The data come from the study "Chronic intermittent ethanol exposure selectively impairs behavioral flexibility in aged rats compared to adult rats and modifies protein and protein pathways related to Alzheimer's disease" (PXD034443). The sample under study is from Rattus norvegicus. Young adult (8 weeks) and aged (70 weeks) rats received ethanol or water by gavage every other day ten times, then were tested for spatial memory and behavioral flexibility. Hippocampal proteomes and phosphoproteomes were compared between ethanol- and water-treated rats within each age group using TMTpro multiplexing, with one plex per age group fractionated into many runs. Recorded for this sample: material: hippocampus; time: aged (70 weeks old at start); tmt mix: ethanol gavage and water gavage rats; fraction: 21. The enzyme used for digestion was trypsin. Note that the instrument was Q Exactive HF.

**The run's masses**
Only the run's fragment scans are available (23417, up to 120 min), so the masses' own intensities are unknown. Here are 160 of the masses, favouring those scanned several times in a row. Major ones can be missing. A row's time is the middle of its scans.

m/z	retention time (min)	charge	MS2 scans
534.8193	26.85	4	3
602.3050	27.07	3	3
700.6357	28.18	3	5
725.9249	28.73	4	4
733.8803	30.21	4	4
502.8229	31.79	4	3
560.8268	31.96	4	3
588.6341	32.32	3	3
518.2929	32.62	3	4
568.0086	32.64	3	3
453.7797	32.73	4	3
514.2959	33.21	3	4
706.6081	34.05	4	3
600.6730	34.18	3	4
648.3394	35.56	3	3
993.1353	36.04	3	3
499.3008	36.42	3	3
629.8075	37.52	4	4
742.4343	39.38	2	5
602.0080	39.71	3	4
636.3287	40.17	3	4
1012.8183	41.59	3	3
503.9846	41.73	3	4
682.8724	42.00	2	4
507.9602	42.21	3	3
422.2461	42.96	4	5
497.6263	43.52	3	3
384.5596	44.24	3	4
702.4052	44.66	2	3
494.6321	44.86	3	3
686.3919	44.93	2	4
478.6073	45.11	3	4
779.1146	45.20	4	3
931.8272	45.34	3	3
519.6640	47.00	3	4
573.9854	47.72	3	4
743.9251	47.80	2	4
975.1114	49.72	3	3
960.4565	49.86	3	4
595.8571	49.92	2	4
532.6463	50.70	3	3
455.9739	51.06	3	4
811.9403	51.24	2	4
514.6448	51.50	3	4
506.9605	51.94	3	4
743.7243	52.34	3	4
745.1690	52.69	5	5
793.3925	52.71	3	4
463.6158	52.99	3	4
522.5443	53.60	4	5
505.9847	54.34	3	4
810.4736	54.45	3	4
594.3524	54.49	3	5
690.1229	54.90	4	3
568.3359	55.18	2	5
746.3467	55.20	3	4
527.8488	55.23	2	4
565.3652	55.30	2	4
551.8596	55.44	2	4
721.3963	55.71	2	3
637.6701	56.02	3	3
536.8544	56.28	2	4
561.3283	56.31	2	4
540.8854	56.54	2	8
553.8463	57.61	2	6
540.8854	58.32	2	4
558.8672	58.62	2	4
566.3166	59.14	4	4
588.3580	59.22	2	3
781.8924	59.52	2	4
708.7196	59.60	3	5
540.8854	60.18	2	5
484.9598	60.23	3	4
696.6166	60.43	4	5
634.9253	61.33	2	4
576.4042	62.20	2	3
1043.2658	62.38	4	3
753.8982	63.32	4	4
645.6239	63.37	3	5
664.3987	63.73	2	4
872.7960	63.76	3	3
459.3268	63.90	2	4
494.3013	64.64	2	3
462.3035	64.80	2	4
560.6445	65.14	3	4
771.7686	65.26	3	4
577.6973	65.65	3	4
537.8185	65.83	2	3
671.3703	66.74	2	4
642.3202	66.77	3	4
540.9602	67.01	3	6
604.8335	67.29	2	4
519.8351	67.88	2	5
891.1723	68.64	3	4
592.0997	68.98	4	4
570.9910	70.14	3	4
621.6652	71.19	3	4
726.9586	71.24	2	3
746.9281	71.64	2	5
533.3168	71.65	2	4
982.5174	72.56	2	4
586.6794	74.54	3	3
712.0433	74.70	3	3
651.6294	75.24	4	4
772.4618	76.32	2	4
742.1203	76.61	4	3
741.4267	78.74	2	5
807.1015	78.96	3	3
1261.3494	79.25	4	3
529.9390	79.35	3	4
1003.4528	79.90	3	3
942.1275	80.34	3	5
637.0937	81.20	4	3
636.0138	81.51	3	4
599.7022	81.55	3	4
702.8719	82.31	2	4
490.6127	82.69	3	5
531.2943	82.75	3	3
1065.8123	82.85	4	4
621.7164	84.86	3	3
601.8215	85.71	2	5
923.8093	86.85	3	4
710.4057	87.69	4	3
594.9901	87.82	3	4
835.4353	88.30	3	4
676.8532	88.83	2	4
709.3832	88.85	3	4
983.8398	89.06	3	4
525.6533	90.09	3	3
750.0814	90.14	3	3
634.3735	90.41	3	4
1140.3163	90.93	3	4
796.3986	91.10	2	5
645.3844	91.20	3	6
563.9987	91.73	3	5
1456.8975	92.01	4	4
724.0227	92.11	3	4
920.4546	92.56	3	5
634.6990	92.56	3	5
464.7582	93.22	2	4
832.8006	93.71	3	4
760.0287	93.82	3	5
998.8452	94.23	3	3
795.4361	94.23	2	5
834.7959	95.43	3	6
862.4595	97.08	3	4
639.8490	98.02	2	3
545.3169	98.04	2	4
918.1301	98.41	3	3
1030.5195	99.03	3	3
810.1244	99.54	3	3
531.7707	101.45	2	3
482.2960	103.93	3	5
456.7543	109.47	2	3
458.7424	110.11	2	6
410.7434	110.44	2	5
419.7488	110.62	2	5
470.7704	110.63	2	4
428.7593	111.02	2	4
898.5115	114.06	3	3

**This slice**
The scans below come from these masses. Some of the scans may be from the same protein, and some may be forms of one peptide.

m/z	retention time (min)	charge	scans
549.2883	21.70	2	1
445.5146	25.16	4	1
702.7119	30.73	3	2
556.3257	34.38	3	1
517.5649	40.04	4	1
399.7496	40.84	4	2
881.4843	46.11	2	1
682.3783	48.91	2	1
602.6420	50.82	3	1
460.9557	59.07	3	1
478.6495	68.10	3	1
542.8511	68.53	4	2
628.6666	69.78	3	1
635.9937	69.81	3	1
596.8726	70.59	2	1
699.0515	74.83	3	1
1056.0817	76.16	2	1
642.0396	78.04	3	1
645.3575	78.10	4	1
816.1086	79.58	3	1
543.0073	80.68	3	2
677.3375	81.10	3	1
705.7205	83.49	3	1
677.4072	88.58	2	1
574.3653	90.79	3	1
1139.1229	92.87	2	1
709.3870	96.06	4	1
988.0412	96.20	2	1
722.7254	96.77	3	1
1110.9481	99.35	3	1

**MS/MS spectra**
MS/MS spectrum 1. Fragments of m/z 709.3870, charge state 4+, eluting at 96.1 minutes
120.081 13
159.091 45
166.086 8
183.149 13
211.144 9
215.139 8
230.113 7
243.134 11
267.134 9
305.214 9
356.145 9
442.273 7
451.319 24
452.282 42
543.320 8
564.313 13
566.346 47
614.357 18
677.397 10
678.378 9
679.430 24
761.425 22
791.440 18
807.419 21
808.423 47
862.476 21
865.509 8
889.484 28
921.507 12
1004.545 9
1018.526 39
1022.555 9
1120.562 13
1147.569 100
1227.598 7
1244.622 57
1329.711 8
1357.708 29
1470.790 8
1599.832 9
Annotated peaks:
b7: 1147.569
b8: 1244.622
y2: 566.346
imm(W): 159.091
b6: 1018.526
b9: 1357.708
b5: 889.484
y3: 679.430
y1: 451.319
b4: 761.425
b3: 614.357
imm(F): 120.081
internal-PI-CO: 183.149
internal-LE: 243.134
internal-EEP: 356.145
cleaved tag: 305.214
b11: 1599.832
internal-PI: 211.144
a9: 1329.711
y4: 865.509
internal-LE-CO: 215.139
b2: 543.320
b10: 1470.790
b1: 442.273
b8-NH3: 1227.598
ID: [TMTpro]-HTAFQEEPILELEQWIDK[TMTpro] - secure

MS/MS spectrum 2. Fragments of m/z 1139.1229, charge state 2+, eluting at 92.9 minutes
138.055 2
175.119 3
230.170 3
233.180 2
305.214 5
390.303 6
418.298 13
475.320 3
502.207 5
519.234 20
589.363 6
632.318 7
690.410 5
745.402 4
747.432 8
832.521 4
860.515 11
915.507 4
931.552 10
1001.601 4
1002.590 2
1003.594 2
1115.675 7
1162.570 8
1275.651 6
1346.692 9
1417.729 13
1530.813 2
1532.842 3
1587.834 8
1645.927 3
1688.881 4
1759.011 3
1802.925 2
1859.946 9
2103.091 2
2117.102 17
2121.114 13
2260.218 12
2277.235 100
Annotated peaks:
precursor: 2277.235
y4: 519.234
b1: 418.298
y13: 1417.729
b6: 860.515
b7: 931.552
y12: 1346.692
y18: 1859.946
b5: 747.432
y15: 1587.834
y10: 1162.570
b9: 1115.675
y5: 632.318
b3: 589.363
y11: 1275.651
a1: 390.303
y4-NH3: 502.207
b4: 690.410
cleaved tag: 305.214
y16: 1688.881
a6: 832.521
y6: 745.402
y8: 915.507
b2: 475.320
b14: 1645.927
b13: 1532.842
y1: 175.119
b15: 1759.011
y14: 1530.813
b8 isotope: 1003.594
b8: 1002.590
y17: 1802.925
ID: [TMTpro]-LGNTGIAALC[Carbamidomethyl]SGLLLPSC[Carbamidomethyl]R - secure

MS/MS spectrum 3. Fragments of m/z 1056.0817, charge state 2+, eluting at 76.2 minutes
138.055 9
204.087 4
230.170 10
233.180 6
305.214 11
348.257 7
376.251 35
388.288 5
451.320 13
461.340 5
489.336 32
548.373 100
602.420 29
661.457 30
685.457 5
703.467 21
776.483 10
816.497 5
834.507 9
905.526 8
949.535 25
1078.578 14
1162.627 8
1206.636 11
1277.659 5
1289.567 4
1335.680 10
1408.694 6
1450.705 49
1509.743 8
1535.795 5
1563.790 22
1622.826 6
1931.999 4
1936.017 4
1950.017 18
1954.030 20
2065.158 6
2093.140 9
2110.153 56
Annotated peaks:
y2: 548.373
b10: 1450.705
b1: 376.251
b2: 489.336
y3: 661.457
b3: 602.420
b6: 949.535
b11: 1563.790
b4: 703.467
b7: 1078.578
y1: 451.320
b8: 1206.636
cleaved tag: 305.214
y4: 776.483
b9: 1335.680
b5: 834.507
y7: 1162.627
y5: 905.526
y10: 1509.743
a1: 348.257
y9: 1408.694
y11: 1622.826
y8: 1277.659
a2: 461.340
a11: 1535.795
b4-H2O: 685.457
b5-H2O: 816.497
ID: [TMTpro]-AILTMDEQEDLPK[TMTpro] - secure

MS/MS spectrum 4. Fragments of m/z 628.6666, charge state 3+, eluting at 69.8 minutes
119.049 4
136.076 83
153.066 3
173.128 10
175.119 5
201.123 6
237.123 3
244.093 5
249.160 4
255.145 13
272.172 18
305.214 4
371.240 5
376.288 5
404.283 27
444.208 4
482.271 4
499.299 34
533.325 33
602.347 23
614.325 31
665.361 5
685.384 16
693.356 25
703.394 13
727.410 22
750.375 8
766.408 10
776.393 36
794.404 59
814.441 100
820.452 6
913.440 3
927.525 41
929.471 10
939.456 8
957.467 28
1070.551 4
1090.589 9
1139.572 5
Annotated peaks:
y7: 814.441
imm(Y): 136.076
b4: 794.404
y8: 927.525
b4-H2O: 776.393
y4: 499.299
b2: 533.325
y5: 614.325
b5: 957.467
b1: 404.283
b3: 693.356
y6: 727.410
y2: 272.172
y2-NH3: 255.145
a5: 929.471
a4: 766.408
internal-IS-CO: 173.128
y9: 1090.589
b5-H2O: 939.456
internal-IS: 201.123
y1: 175.119
y3: 371.240
internal-DQ: 244.093
a3: 665.361
a1: 376.288
b7-H2O: 1139.572
internal-SIDQ: 444.208
y4-NH3: 482.271
cleaved tag: 305.214
b6: 1070.551
ID: [TMTpro]-VEC[Carbamidomethyl]TYISIDQVPR - secure

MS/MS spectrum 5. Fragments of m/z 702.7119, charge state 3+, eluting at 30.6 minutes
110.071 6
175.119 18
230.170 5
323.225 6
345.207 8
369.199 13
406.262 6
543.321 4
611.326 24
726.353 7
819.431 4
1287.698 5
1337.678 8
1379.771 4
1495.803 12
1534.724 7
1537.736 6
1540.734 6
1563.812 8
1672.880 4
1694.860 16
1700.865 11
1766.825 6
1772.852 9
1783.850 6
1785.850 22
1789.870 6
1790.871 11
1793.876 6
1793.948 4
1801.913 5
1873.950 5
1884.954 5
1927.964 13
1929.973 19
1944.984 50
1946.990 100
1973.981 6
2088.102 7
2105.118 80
Annotated peaks:
y5: 611.326
y1: 175.119
y3: 369.199
b7: 1495.803
y11: 1700.865
y10: 1563.812
y6: 726.353
imm(H): 110.071
b1: 406.262
y8: 1287.698
b2: 543.321
b4: 819.431
ID: [TMTpro]-THFEK[TMTpro]EDLEGHR - secure

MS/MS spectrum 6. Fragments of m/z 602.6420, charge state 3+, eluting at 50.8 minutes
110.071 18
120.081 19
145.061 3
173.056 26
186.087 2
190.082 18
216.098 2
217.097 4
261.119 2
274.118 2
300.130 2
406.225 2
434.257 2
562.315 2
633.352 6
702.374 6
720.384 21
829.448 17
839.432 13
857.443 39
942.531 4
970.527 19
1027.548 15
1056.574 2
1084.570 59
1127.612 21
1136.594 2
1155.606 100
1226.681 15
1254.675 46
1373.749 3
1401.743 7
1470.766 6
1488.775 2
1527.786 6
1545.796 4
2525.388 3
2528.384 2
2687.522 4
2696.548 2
Annotated peaks:
b9: 1155.606
b8: 1084.570
b10: 1254.675
b5: 857.443
y2-NH3: 173.056
b4: 720.384
a9: 1127.612
b6: 970.527
imm(F): 120.081
y2: 190.082
imm(H): 110.071
a5: 829.448
a10: 1226.681
b7: 1027.548
b5-H2O: 839.432
b11: 1401.743
b3: 633.352
b13-H2O: 1527.786
b12-H2O: 1470.766
b4-H2O: 702.374
a6: 942.531
b13: 1545.796
internal-SG: 145.061
a11: 1373.749
a8: 1056.574
internal-GGA: 186.087
b1: 434.257
y3: 261.119
b2: 562.315
y4-H2O: 300.130
b12: 1488.775
internal-SGA: 216.098
ID: [TMTpro]-EQASHLGGAVFSGAGN - secure

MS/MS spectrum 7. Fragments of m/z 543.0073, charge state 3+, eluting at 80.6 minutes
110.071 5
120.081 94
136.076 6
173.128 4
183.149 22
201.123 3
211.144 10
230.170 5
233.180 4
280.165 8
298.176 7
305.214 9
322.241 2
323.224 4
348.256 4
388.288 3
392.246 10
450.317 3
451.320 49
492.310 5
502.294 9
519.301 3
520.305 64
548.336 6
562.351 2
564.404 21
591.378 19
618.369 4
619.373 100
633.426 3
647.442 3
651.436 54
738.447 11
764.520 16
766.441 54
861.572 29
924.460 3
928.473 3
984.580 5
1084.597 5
Annotated peaks:
b3: 619.373
imm(F): 120.081
b2: 520.305
y3: 651.436
b4: 766.441
y1: 451.320
y5: 861.572
internal-PL-CO: 183.149
y2: 564.404
a3: 591.378
y4: 764.520
a4: 738.447
b1: 392.246
internal-PL: 211.144
b2-H2O: 502.294
cleaved tag: 305.214
internal-PLS-H2O: 280.165
internal-PLS: 298.176
a2: 492.310
internal-LS-CO: 173.128
y3-H2O: 633.426
internal-LS: 201.123
ID: [TMTpro]-SQVFPLSLK[TMTpro] - secure

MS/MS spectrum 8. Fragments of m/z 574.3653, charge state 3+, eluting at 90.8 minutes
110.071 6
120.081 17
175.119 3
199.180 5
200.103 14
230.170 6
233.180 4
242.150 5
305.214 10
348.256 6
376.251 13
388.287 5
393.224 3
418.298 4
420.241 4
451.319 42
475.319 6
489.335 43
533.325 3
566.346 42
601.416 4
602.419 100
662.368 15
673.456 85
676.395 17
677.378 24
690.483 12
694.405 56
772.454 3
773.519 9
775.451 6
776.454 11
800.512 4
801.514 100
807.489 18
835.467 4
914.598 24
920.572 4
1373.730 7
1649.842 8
Annotated peaks:
b3: 602.419
b5: 801.514
b4: 673.456
y3: 694.405
b2: 489.335
y2: 566.346
y1: 451.319
b6: 914.598
y3-NH3: 677.378
y4: 807.489
y3-H2O: 676.395
internal-AQ: 200.103
b1: 376.251
cleaved tag: 305.214
a5: 773.519
a1: 348.256
internal-QL: 242.150
y5: 920.572
ID: [TMTpro]-ALLAQLIQDK[TMTpro] - secure

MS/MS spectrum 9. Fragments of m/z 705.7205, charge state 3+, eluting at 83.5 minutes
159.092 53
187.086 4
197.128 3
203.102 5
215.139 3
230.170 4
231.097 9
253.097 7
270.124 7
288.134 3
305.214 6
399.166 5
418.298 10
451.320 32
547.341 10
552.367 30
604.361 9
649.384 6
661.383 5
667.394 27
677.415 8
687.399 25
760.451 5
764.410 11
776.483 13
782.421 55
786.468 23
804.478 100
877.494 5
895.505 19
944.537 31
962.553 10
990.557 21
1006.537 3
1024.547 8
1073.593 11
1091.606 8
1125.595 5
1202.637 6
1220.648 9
Annotated peaks:
b5: 804.478
y4: 782.421
imm(W): 159.092
y1: 451.320
y2: 552.367
y3: 667.394
b4-H2O: 687.399
b5-H2O: 786.468
b6: 990.557
y5: 895.505
a5: 776.483
b7-H2O: 1073.593
y4-H2O: 764.410
b1: 418.298
b2: 547.341
internal-TE: 231.097
b8: 1220.648
b3: 604.361
b7: 1091.606
y6: 1024.547
internal-WT-H2O: 270.124
b8-H2O: 1202.637
y3-H2O: 649.384
cleaved tag: 305.214
y7: 1125.595
y5-H2O: 877.494
internal-TE-CO: 203.102
y6-H2O: 1006.537
internal-WT: 288.134
ID: [TMTpro]-LEGTVWTEIDDTK[TMTpro] - secure

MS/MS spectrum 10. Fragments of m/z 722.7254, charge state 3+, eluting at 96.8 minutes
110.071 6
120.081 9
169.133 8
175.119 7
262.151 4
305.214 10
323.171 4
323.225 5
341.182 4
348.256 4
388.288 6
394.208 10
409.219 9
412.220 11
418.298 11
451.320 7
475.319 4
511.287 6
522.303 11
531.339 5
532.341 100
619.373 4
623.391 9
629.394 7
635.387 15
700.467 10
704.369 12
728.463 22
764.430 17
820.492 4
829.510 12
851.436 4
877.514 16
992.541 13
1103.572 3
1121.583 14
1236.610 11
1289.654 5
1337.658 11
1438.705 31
Annotated peaks:
b2: 532.341
y12: 1438.705
b4: 728.463
y6: 764.430
y7: 877.514
y5: 635.387
y9: 1121.583
y8: 992.541
b5: 829.510
internal-NPVT: 412.220
b1: 418.298
y11: 1337.658
y4: 522.303
y10: 1236.610
a4: 700.467
cleaved tag: 305.214
y3: 409.219
imm(F): 120.081
b3: 629.394
y1: 175.119
b9: 1289.654
y2: 262.151
y9-H2O: 1103.572
ID: [TMTpro]-LNPVTTDEDLEIIFSR - secure

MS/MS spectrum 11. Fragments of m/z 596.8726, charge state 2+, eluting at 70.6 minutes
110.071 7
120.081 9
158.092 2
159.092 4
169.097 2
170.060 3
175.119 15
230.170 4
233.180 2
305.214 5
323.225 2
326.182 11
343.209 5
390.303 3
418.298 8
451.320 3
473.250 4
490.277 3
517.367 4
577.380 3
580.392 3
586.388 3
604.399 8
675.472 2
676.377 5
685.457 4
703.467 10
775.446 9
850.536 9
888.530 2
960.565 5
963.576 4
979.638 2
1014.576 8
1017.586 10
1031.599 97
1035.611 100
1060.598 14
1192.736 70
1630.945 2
Annotated peaks:
precursor: 1192.736
y1: 175.119
y3-NH3: 326.182
b4: 703.467
b5: 850.536
imm(F): 120.081
y7: 775.446
b1: 418.298
b3: 604.399
cleaved tag: 305.214
y3: 343.209
y6: 676.377
b2: 517.367
y4-NH3: 473.250
b4-H2O: 685.457
a1: 390.303
y4: 490.277
b3-H2O: 586.388
a4: 675.472
y1-NH3: 158.092
ID: [TMTpro]-LVSVFPAR - secure

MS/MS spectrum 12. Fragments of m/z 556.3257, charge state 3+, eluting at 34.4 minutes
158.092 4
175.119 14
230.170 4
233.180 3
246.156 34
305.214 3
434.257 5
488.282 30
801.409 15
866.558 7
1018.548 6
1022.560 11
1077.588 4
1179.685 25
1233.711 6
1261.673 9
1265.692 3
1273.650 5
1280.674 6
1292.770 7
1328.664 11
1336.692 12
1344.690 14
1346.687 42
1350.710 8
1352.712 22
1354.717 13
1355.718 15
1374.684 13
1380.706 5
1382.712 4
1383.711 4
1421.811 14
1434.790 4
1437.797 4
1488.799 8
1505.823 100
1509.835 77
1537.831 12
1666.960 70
Annotated peaks:
precursor: 1666.960
y2: 246.156
y4: 488.282
b5: 1179.685
y7: 801.409
b7: 1421.811
y1: 175.119
b6: 1292.770
b2: 866.558
y8: 1233.711
b1: 434.257
y1-NH3: 158.092
cleaved tag: 305.214
ID: [TMTpro]-EK[TMTpro]PTDLEAR - secure

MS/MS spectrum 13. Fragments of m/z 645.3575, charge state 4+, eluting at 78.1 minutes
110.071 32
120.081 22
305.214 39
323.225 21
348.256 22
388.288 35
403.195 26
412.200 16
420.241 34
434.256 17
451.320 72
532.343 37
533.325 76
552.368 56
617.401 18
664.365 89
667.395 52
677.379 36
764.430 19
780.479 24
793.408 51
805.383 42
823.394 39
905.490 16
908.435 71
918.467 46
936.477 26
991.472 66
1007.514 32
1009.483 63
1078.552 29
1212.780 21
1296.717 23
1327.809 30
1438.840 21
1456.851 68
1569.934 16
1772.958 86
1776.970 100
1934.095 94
Annotated peaks:
b3: 664.365
b2: 533.325
y1: 451.320
b5: 908.435
y7: 1456.851
b6-H2O: 991.472
b6: 1009.483
y2: 552.368
y3: 667.395
b4: 793.408
cleaved tag: 305.214
internal-EDK[TMTpro]: 677.379
b1: 420.241
y6: 1327.809
y4: 780.479
y7-H2O: 1438.840
y5: 1212.780
y8: 1569.934
ID: [TMTpro]-DIMEDTIEDK[TMTpro]LDTK[TMTpro] - secure

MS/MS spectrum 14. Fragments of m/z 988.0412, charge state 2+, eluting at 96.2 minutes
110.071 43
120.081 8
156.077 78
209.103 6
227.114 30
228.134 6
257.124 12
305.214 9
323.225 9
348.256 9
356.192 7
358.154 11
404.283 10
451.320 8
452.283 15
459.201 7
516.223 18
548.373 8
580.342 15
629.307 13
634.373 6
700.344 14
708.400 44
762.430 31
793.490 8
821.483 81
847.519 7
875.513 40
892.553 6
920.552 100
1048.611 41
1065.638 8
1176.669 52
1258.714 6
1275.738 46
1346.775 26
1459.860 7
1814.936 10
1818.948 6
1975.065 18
Annotated peaks:
b5: 920.552
b4: 821.483
y1: 156.077
b7: 1176.669
b8: 1275.738
b3: 708.400
imm(H): 110.071
b6: 1048.611
y2: 227.114
b9: 1346.775
y5: 516.223
precursor: 1975.065
b1: 452.283
b2: 580.342
y7: 700.344
y6: 629.307
internal-QQ: 257.124
y3: 358.154
cleaved tag: 305.214
a4: 793.490
imm(F): 120.081
b10: 1459.860
y4: 459.201
internal-VQQ: 356.192
y2-H2O: 209.103
internal-VQ: 228.134
b8-NH3: 1258.714
a5: 892.553
ID: [TMTpro]-FQQLVQQVALGTMAH - secure

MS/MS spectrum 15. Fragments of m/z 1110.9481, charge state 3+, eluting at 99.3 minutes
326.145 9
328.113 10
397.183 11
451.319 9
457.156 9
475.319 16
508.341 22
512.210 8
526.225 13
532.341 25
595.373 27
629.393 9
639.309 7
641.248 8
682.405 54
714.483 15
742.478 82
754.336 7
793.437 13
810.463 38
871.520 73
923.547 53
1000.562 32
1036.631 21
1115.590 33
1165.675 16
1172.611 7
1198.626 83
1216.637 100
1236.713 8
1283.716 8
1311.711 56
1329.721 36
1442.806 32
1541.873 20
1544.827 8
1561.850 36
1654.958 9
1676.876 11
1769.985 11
Annotated peaks:
b9: 1216.637
b9-H2O: 1198.626
b5: 742.478
b6: 871.520
b10-H2O: 1311.711
y4: 682.405
y6: 923.547
y5: 810.463
b10: 1329.721
y12: 1561.850
b8: 1115.590
b7: 1000.562
b11: 1442.806
y3: 595.373
b3: 532.341
y2: 508.341
y7: 1036.631
b12: 1541.873
b2: 475.319
y8: 1165.675
a5: 714.483
internal-PNNAE: 526.225
y5-NH3: 793.437
b14: 1769.985
y13: 1676.876
internal-PNNA: 397.183
b4: 629.393
y1: 451.319
internal-PNN: 326.145
b13: 1654.958
y12-NH3: 1544.827
y9: 1236.713
internal-PNNAEI: 639.309
ID: [TMTpro]-GLGPIEEDTILVIDPNNAEILQSSGK[TMTpro] - secure

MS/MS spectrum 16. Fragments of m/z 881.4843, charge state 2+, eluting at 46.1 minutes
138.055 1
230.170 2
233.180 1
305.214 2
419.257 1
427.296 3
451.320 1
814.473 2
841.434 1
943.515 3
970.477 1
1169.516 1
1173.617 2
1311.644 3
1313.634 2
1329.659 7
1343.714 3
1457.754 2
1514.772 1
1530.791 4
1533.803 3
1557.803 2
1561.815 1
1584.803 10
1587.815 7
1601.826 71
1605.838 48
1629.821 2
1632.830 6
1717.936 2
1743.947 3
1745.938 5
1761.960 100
Annotated peaks:
precursor: 1761.960
b9: 1311.644
y9: 1343.714
y5: 943.515
cleaved tag: 305.214
b6: 970.477
y1: 451.320
b1: 419.257
ID: [TMTpro]-NGITEENLNK[TMTpro] with a sodium ion in place of a proton (+21.982 Da); the site is not settled - uncertain

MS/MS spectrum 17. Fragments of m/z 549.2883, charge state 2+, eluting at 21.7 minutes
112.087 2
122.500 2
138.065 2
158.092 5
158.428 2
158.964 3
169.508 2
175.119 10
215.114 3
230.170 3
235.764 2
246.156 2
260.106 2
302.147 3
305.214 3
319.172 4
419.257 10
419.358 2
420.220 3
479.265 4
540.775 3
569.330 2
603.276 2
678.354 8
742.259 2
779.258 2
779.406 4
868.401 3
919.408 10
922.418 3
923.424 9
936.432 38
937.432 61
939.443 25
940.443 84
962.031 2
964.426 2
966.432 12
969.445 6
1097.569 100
Annotated peaks:
precursor: 1097.569
y1: 175.119
b1: 419.257
b3: 678.354
y1-NH3: 158.092
y3: 319.172
b4: 779.406
y4: 420.220
precursor-NH3++: 540.775
cleaved tag: 305.214
y3-NH3: 302.147
y2-NH3: 215.114
imm(R-NH3): 112.087
ID: [TMTpro]-NMQTSGR - probable

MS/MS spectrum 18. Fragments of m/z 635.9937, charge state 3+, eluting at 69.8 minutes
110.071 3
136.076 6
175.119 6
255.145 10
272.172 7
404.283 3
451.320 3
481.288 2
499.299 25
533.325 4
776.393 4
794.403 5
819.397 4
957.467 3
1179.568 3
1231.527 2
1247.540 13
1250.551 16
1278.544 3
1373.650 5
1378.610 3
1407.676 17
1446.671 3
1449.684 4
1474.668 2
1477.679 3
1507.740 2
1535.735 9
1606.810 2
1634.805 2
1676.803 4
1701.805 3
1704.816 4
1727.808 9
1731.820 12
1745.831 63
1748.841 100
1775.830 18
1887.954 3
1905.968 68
Annotated peaks: -
ID: unidentified

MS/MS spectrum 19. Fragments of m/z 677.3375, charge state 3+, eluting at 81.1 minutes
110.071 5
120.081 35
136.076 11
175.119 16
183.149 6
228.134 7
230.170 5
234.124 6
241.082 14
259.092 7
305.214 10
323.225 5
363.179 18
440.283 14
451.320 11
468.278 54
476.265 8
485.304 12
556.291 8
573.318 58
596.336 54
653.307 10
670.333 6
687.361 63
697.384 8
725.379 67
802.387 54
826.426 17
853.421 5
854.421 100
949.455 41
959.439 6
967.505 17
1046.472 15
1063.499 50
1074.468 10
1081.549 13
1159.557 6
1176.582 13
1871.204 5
Annotated peaks:
b4: 854.421
b3: 725.379
y6: 687.361
y5: 573.318
b2: 596.336
y7: 802.387
b1: 468.278
y9: 1063.499
y8: 949.455
imm(F): 120.081
y3: 363.179
b5: 967.505
a4: 826.426
y1: 175.119
y9-NH3: 1046.472
internal-EE-H2O: 241.082
a1: 440.283
b6: 1081.549
y10: 1176.582
imm(Y): 136.076
cleaved tag: 305.214
y5-NH3: 556.291
y4: 476.265
a3: 697.384
internal-LN: 228.134
internal-EE: 259.092
y6-NH3: 670.333
y10-NH3: 1159.557
ID: [TMTpro]-YQEELNFDNPLGMR - secure

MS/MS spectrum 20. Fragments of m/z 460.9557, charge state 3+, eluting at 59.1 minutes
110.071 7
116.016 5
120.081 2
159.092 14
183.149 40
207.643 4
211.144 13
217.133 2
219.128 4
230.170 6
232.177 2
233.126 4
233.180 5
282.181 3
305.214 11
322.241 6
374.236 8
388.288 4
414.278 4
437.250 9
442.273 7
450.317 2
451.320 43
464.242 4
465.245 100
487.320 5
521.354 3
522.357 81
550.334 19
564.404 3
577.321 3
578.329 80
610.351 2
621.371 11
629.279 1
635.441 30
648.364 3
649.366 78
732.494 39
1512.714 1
Annotated peaks:
b1: 465.245
b2: 578.329
b3: 649.366
y1: 451.320
internal-LP-CO: 183.149
y4: 732.494
a2: 550.334
internal-LP: 211.144
a3: 621.371
cleaved tag: 305.214
a1: 437.250
internal-ALP: 282.181
ID: [TMTpro]-C[Carbamidomethyl]LAALPK[TMTpro] - probable

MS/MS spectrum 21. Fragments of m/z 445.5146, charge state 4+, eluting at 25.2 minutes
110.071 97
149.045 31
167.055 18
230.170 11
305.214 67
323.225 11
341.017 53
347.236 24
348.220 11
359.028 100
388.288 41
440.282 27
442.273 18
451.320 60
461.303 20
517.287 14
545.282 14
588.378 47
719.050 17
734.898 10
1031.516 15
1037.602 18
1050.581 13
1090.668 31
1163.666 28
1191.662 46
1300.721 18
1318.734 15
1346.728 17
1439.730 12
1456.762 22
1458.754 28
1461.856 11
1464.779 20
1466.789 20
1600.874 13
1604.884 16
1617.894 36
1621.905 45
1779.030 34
Annotated peaks: -
ID: unassigned

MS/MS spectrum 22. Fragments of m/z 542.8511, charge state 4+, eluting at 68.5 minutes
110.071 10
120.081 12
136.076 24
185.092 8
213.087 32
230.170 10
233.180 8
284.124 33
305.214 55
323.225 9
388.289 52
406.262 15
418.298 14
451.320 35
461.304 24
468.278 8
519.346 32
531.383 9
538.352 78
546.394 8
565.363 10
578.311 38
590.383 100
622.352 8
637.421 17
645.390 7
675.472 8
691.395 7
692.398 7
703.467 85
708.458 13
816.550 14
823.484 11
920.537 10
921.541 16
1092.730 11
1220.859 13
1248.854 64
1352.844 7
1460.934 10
Annotated peaks:
b3: 590.383
b4: 703.467
y2: 538.352
b6: 1248.854
cleaved tag: 305.214
y1: 451.320
internal-PDA: 284.124
internal-PD: 213.087
b2: 519.346
y3: 637.421
b1: 406.262
b5: 816.550
y4: 708.458
a6: 1220.859
y5: 823.484
y6: 920.537
b8: 1460.934
internal-IK[TMTpro]: 546.394
internal-PD-CO: 185.092
a4: 675.472
internal-K[TMTpro]PD: 645.390
y7: 1352.844
ID: [TMTpro]-TLALIK[TMTpro]PDAVSK[TMTpro] - secure

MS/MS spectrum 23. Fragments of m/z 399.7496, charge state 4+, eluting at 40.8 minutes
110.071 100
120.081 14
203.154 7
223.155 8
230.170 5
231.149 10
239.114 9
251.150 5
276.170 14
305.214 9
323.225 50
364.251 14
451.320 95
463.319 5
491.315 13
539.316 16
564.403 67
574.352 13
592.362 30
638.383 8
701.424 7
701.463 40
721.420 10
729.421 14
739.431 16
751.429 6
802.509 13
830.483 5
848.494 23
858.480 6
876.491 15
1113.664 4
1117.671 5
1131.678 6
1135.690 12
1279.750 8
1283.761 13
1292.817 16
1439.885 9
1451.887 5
Annotated peaks:
imm(H): 110.071
y1: 451.320
y2: 564.403
y3: 701.463
y4: 802.509
cleaved tag: 305.214
internal-TH: 239.114
internal-HL-CO: 223.155
internal-HL: 251.150
ID: [TMTpro]-VYNLTHLK[TMTpro] - favoured

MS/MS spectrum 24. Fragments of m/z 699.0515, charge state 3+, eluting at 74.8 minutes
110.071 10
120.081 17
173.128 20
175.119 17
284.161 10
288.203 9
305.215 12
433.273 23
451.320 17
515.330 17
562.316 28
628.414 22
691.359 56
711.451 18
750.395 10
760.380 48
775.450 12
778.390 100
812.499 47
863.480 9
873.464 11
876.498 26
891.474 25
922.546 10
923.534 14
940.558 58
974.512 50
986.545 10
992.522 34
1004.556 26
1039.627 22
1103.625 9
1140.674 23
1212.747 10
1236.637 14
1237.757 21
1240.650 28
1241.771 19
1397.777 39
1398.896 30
Annotated peaks:
b4: 778.390
y8-CH4SO: 940.558
b3: 691.359
b6-H2O: 974.512
b4-H2O: 760.380
y7-CH4SO: 812.499
b6: 992.522
b2: 562.316
y8: 1004.556
y7: 876.498
b5: 891.474
y10-CH4SO: 1140.674
b1: 433.273
y9-CH4SO: 1039.627
y5: 628.414
y6-CH4SO: 711.451
y4: 515.330
y1: 175.119
cleaved tag: 305.215
y6: 775.450
b5-H2O: 873.464
a4: 750.395
y8-H2O: 986.545
y2: 288.203
y9: 1103.625
a5: 863.480
ID: [TMTpro]-QEESITVQTM[Oxidation]INILR - secure

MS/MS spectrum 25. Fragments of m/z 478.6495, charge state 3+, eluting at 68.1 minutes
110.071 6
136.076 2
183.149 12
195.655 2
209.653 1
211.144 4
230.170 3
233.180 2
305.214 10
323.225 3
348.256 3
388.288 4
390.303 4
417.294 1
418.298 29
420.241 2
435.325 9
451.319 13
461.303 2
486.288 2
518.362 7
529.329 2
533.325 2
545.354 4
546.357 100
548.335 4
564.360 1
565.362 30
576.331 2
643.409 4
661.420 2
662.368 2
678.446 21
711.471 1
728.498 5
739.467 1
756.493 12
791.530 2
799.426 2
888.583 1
Annotated peaks:
b2: 546.357
y2: 565.362
b1: 418.298
y3: 678.446
y1: 451.319
internal-PL-CO: 183.149
b4: 756.493
cleaved tag: 305.214
a2: 518.362
a4: 728.498
y2-NH3: 548.335
b3: 643.409
a1: 390.303
internal-PL: 211.144
y3-NH3: 661.420
y4: 791.530
b2-NH3: 529.329
b4-NH3: 739.467
y5: 888.583
ID: [TMTpro]-LQPLLNK[TMTpro] - secure

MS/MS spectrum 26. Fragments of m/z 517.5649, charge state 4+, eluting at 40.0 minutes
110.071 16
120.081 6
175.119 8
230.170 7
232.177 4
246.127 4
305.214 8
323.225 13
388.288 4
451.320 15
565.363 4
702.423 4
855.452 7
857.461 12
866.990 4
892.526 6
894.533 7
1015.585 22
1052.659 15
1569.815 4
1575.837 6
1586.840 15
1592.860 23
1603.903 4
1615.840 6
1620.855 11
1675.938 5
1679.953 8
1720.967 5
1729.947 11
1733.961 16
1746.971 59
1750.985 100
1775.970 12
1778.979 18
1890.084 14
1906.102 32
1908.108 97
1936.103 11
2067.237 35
Annotated peaks:
precursor: 2067.237
y6: 1015.585
b4: 1052.659
y1: 175.119
cleaved tag: 305.214
imm(F): 120.081
ID: [TMTpro]-SLK[TMTpro]DFSSSK[TMTpro]R - uncertain

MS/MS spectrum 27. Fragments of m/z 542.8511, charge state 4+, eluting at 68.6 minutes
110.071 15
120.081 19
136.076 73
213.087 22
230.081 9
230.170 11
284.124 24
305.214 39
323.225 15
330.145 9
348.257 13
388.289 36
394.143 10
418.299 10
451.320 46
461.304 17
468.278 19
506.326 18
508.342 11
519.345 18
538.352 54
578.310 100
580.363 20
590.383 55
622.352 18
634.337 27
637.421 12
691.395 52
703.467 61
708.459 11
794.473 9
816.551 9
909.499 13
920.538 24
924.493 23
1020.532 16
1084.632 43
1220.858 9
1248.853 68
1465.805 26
The same precursor as scan 22 and at about the same time. Recurring here: that scan's b4, b5, b6, y1, y2, y3, y4 and y6.
Annotated peaks:
b6: 1248.853
b4: 703.467
b3: 590.383
y2: 538.352
y1: 451.320
cleaved tag: 305.214
internal-PDA: 284.124
y6: 920.538
b2: 519.345
y3: 637.421
y4: 708.459
b5: 816.551
a6: 1220.858
ID: [TMTpro]-TLALIK[TMTpro]PDAVSK[TMTpro] - secure

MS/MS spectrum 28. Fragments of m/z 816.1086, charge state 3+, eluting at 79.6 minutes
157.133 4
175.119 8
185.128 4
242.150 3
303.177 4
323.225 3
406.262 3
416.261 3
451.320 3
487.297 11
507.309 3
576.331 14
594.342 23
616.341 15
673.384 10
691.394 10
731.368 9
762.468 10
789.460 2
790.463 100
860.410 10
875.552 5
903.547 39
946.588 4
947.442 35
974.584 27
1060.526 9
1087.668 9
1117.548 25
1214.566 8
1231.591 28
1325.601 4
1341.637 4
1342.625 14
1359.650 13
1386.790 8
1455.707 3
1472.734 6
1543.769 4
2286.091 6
Annotated peaks:
b5: 790.463
b6: 903.547
y8: 947.442
y11: 1231.591
b7: 974.584
y10: 1117.548
b3: 594.342
y5: 616.341
y12-NH3: 1342.625
b3-H2O: 576.331
y12: 1359.650
y4: 487.297
a5: 762.468
y7: 860.410
b4: 691.394
b4-H2O: 673.384
b8: 1087.668
y6: 731.368
y9: 1060.526
b11: 1386.790
y11-NH3: 1214.566
y1: 175.119
y13: 1472.734
a6: 875.552
y12-H2O: 1341.637
y2: 303.177
internal-IA-CO: 157.133
internal-IA: 185.128
y14: 1543.769
a7: 946.588
b2: 507.309
b1: 406.262
y3: 416.261
internal-LQ: 242.150
y13-NH3: 1455.707
ID: [TMTpro]-TTSPVIALQNGLSEDEALQR - secure

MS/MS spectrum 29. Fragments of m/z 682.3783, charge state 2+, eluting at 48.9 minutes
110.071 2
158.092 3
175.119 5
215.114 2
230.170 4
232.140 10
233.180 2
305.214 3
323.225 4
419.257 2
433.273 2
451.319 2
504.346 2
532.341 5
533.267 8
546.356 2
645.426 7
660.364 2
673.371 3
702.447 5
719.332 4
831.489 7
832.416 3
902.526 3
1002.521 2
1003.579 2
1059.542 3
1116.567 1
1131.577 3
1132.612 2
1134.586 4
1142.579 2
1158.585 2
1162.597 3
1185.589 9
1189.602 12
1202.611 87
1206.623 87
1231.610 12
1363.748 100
Annotated peaks:
precursor: 1363.748
y2: 232.140
y5: 533.267
b6: 831.489
b4: 645.426
b5: 702.447
y1: 175.119
b3: 532.341
y7: 719.332
b7: 902.526
y8: 832.416
cleaved tag: 305.214
precursor-H2O++: 673.371
y1-NH3: 158.092
b9: 1132.612
y10: 1002.521
b2: 419.257
a3: 504.346
b8: 1003.579
y2-NH3: 215.114
ID: [TMTpro]-GGLLGEATEGR - secure

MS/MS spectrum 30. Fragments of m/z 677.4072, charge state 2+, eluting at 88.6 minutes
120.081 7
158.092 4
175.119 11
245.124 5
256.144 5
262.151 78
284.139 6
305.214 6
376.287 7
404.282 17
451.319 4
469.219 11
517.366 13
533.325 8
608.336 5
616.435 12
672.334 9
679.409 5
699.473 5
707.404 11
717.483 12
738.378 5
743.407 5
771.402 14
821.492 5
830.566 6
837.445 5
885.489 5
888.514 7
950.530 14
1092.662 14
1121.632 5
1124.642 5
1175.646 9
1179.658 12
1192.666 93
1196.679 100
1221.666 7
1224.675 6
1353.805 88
Annotated peaks:
precursor: 1353.805
y2: 262.151
b1: 404.282
y8: 950.530
b7: 1092.662
b2: 517.366
b4: 717.483
b3: 616.435
y1: 175.119
imm(F): 120.081
a1: 376.287
cleaved tag: 305.214
b5: 830.566
y7: 837.445
y2-NH3: 245.124
b4-H2O: 699.473
y6: 738.378
y1-NH3: 158.092
ID: [TMTpro]-VLVTLFDSR - secure

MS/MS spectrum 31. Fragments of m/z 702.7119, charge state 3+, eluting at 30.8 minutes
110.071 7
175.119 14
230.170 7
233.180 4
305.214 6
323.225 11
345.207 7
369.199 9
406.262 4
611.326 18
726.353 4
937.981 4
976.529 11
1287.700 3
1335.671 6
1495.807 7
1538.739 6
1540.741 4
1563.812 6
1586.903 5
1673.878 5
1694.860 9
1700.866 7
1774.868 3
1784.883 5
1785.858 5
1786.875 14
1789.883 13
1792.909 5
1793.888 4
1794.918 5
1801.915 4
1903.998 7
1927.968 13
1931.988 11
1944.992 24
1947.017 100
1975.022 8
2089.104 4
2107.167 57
Same precursor as scan 5 and at about the same time. The peaks in common include that scan's b7, y1, y3, y5, y6, y8, y10 and y11.
Annotated peaks:
y5: 611.326
y1: 175.119
y3: 369.199
y11: 1700.866
imm(H): 110.071
b7: 1495.807
y10: 1563.812
cleaved tag: 305.214
y6: 726.353
b1: 406.262
y8: 1287.700
ID: [TMTpro]-THFEK[TMTpro]EDLEGHR - secure

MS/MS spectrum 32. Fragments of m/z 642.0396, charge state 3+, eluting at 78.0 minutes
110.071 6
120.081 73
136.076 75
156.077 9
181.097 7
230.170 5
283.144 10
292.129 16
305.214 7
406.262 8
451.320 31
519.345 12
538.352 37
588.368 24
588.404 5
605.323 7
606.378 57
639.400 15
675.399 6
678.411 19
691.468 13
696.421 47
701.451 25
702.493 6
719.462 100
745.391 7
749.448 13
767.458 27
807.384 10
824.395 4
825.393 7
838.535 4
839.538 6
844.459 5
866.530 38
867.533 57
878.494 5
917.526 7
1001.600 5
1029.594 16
Annotated peaks:
b4: 719.462
imm(Y): 136.076
imm(F): 120.081
b3: 606.378
y4: 696.421
b5: 866.530
y2: 538.352
y1: 451.320
y5: 767.458
b4-H2O: 701.451
b3-H2O: 588.368
y4-H2O: 678.411
b6: 1029.594
internal-YQ: 292.129
y3: 639.400
a4: 691.468
y5-H2O: 749.448
b2: 519.345
b1: 406.262
cleaved tag: 305.214
y6-NH3: 878.494
a6: 1001.600
a5: 838.535
ID: [TMTpro]-TLSIFYQAGTSK[TMTpro] - secure

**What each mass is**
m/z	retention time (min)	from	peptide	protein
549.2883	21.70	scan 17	[TMTpro]-NMQTSGR	Mapre3
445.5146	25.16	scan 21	unknown	-
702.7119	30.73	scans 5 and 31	[TMTpro]-THFEK[TMTpro]EDLEGHR	Slc4a10
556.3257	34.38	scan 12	[TMTpro]-EK[TMTpro]PTDLEAR	Nf1
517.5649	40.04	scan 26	[TMTpro]-SLK[TMTpro]DFSSSK[TMTpro]R (uncertain)	Stxbp1, if the peptide is right
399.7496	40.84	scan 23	[TMTpro]-VYNLTHLK[TMTpro] (uncertain)	-
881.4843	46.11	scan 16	[TMTpro]-NGITEENLNK[TMTpro] + a sodium ion in place of a proton (+21.982 Da) (site open) (only a guess)	Stxbp1, if the peptide is right
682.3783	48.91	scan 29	[TMTpro]-GGLLGEATEGR	Slc4a10 (or a close relative)
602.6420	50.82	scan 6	[TMTpro]-EQASHLGGAVFSGAGN	Sncb
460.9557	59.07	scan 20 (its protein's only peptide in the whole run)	[TMTpro]-C[Carbamidomethyl]LAALPK[TMTpro]	Svil (rests on one peptide)
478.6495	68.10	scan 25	[TMTpro]-LQPLLNK[TMTpro]	Nf1
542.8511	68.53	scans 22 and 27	[TMTpro]-TLALIK[TMTpro]PDAVSK[TMTpro]	Nme7
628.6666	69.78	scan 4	[TMTpro]-VEC[Carbamidomethyl]TYISIDQVPR	Scrn1
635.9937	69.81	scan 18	unknown	-
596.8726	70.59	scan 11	[TMTpro]-LVSVFPAR	Plxnd1
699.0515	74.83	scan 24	[TMTpro]-QEESITVQTM[Oxidation]INILR	Scrn1
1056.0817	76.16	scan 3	[TMTpro]-AILTMDEQEDLPK[TMTpro]	Daam1
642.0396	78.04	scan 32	[TMTpro]-TLSIFYQAGTSK[TMTpro]	Nf1
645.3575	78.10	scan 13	[TMTpro]-DIMEDTIEDK[TMTpro]LDTK[TMTpro]	Stxbp1
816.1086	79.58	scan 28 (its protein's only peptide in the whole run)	[TMTpro]-TTSPVIALQNGLSEDEALQR	Zfand2b (rests on one peptide)
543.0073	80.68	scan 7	[TMTpro]-SQVFPLSLK[TMTpro]	Plxnd1
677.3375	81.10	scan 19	[TMTpro]-YQEELNFDNPLGMR	Usp15
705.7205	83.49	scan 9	[TMTpro]-LEGTVWTEIDDTK[TMTpro]	Daam1
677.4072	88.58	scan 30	[TMTpro]-VLVTLFDSR	Nf1
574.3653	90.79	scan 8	[TMTpro]-ALLAQLIQDK[TMTpro]	Stxbp1
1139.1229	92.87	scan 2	[TMTpro]-LGNTGIAALC[Carbamidomethyl]SGLLLPSC[Carbamidomethyl]R	Rnh1
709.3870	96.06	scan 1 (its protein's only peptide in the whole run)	[TMTpro]-HTAFQEEPILELEQWIDK[TMTpro]	Mmab (rests on one peptide)
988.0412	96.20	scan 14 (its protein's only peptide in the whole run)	[TMTpro]-FQQLVQQVALGTMAH	Tsfm (rests on one peptide)
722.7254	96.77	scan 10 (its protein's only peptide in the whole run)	[TMTpro]-LNPVTTDEDLEIIFSR	Ppil4 (rests on one peptide)
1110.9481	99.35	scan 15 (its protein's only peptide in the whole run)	[TMTpro]-GLGPIEEDTILVIDPNNAEILQSSGK[TMTpro]	Pam (rests on one peptide)

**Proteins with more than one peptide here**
- Scans 3 and 9: 2 peptides of Disheveled-associated activator of morphogenesis 1 (Daam1, A0A8I6GM04). These scans cover residues 623-635 and 713-725 of its 1078 residues.
- Scans 4 and 24: 2 peptides of Secernin-1 (Scrn1, Q6AY84). These scans cover residues 52-64 and 245-259 of its 414 residues.
- Scans 5, 29 and 31: 2 peptides of Sodium-driven chloride bicarbonate exchanger (Slc4a10, Q80ZA5). These scans cover residues 35-46 and 527-537 of its 1117 residues. 1 of the peptides could also come from a close relative.
- Scans 7 and 11: 2 peptides of Plexin-D1 (Plxnd1, D4AA77). These scans cover residues 431-438 and 892-900 of its 1996 residues.
- Scans 8 and 13: 2 peptides of Syntaxin-binding protein 1 (Stxbp1, P61765). These scans cover residues 199-208 and 484-497 of its 594 residues. Scans 16 and 26 may belong here too.
- Scans 12, 25, 30 and 32: 4 peptides of Neurofibromin (Nf1, P97526). These scans cover residues 479-487, 1244-1252, 1570-1581 and 2282-2288 of its 2820 residues.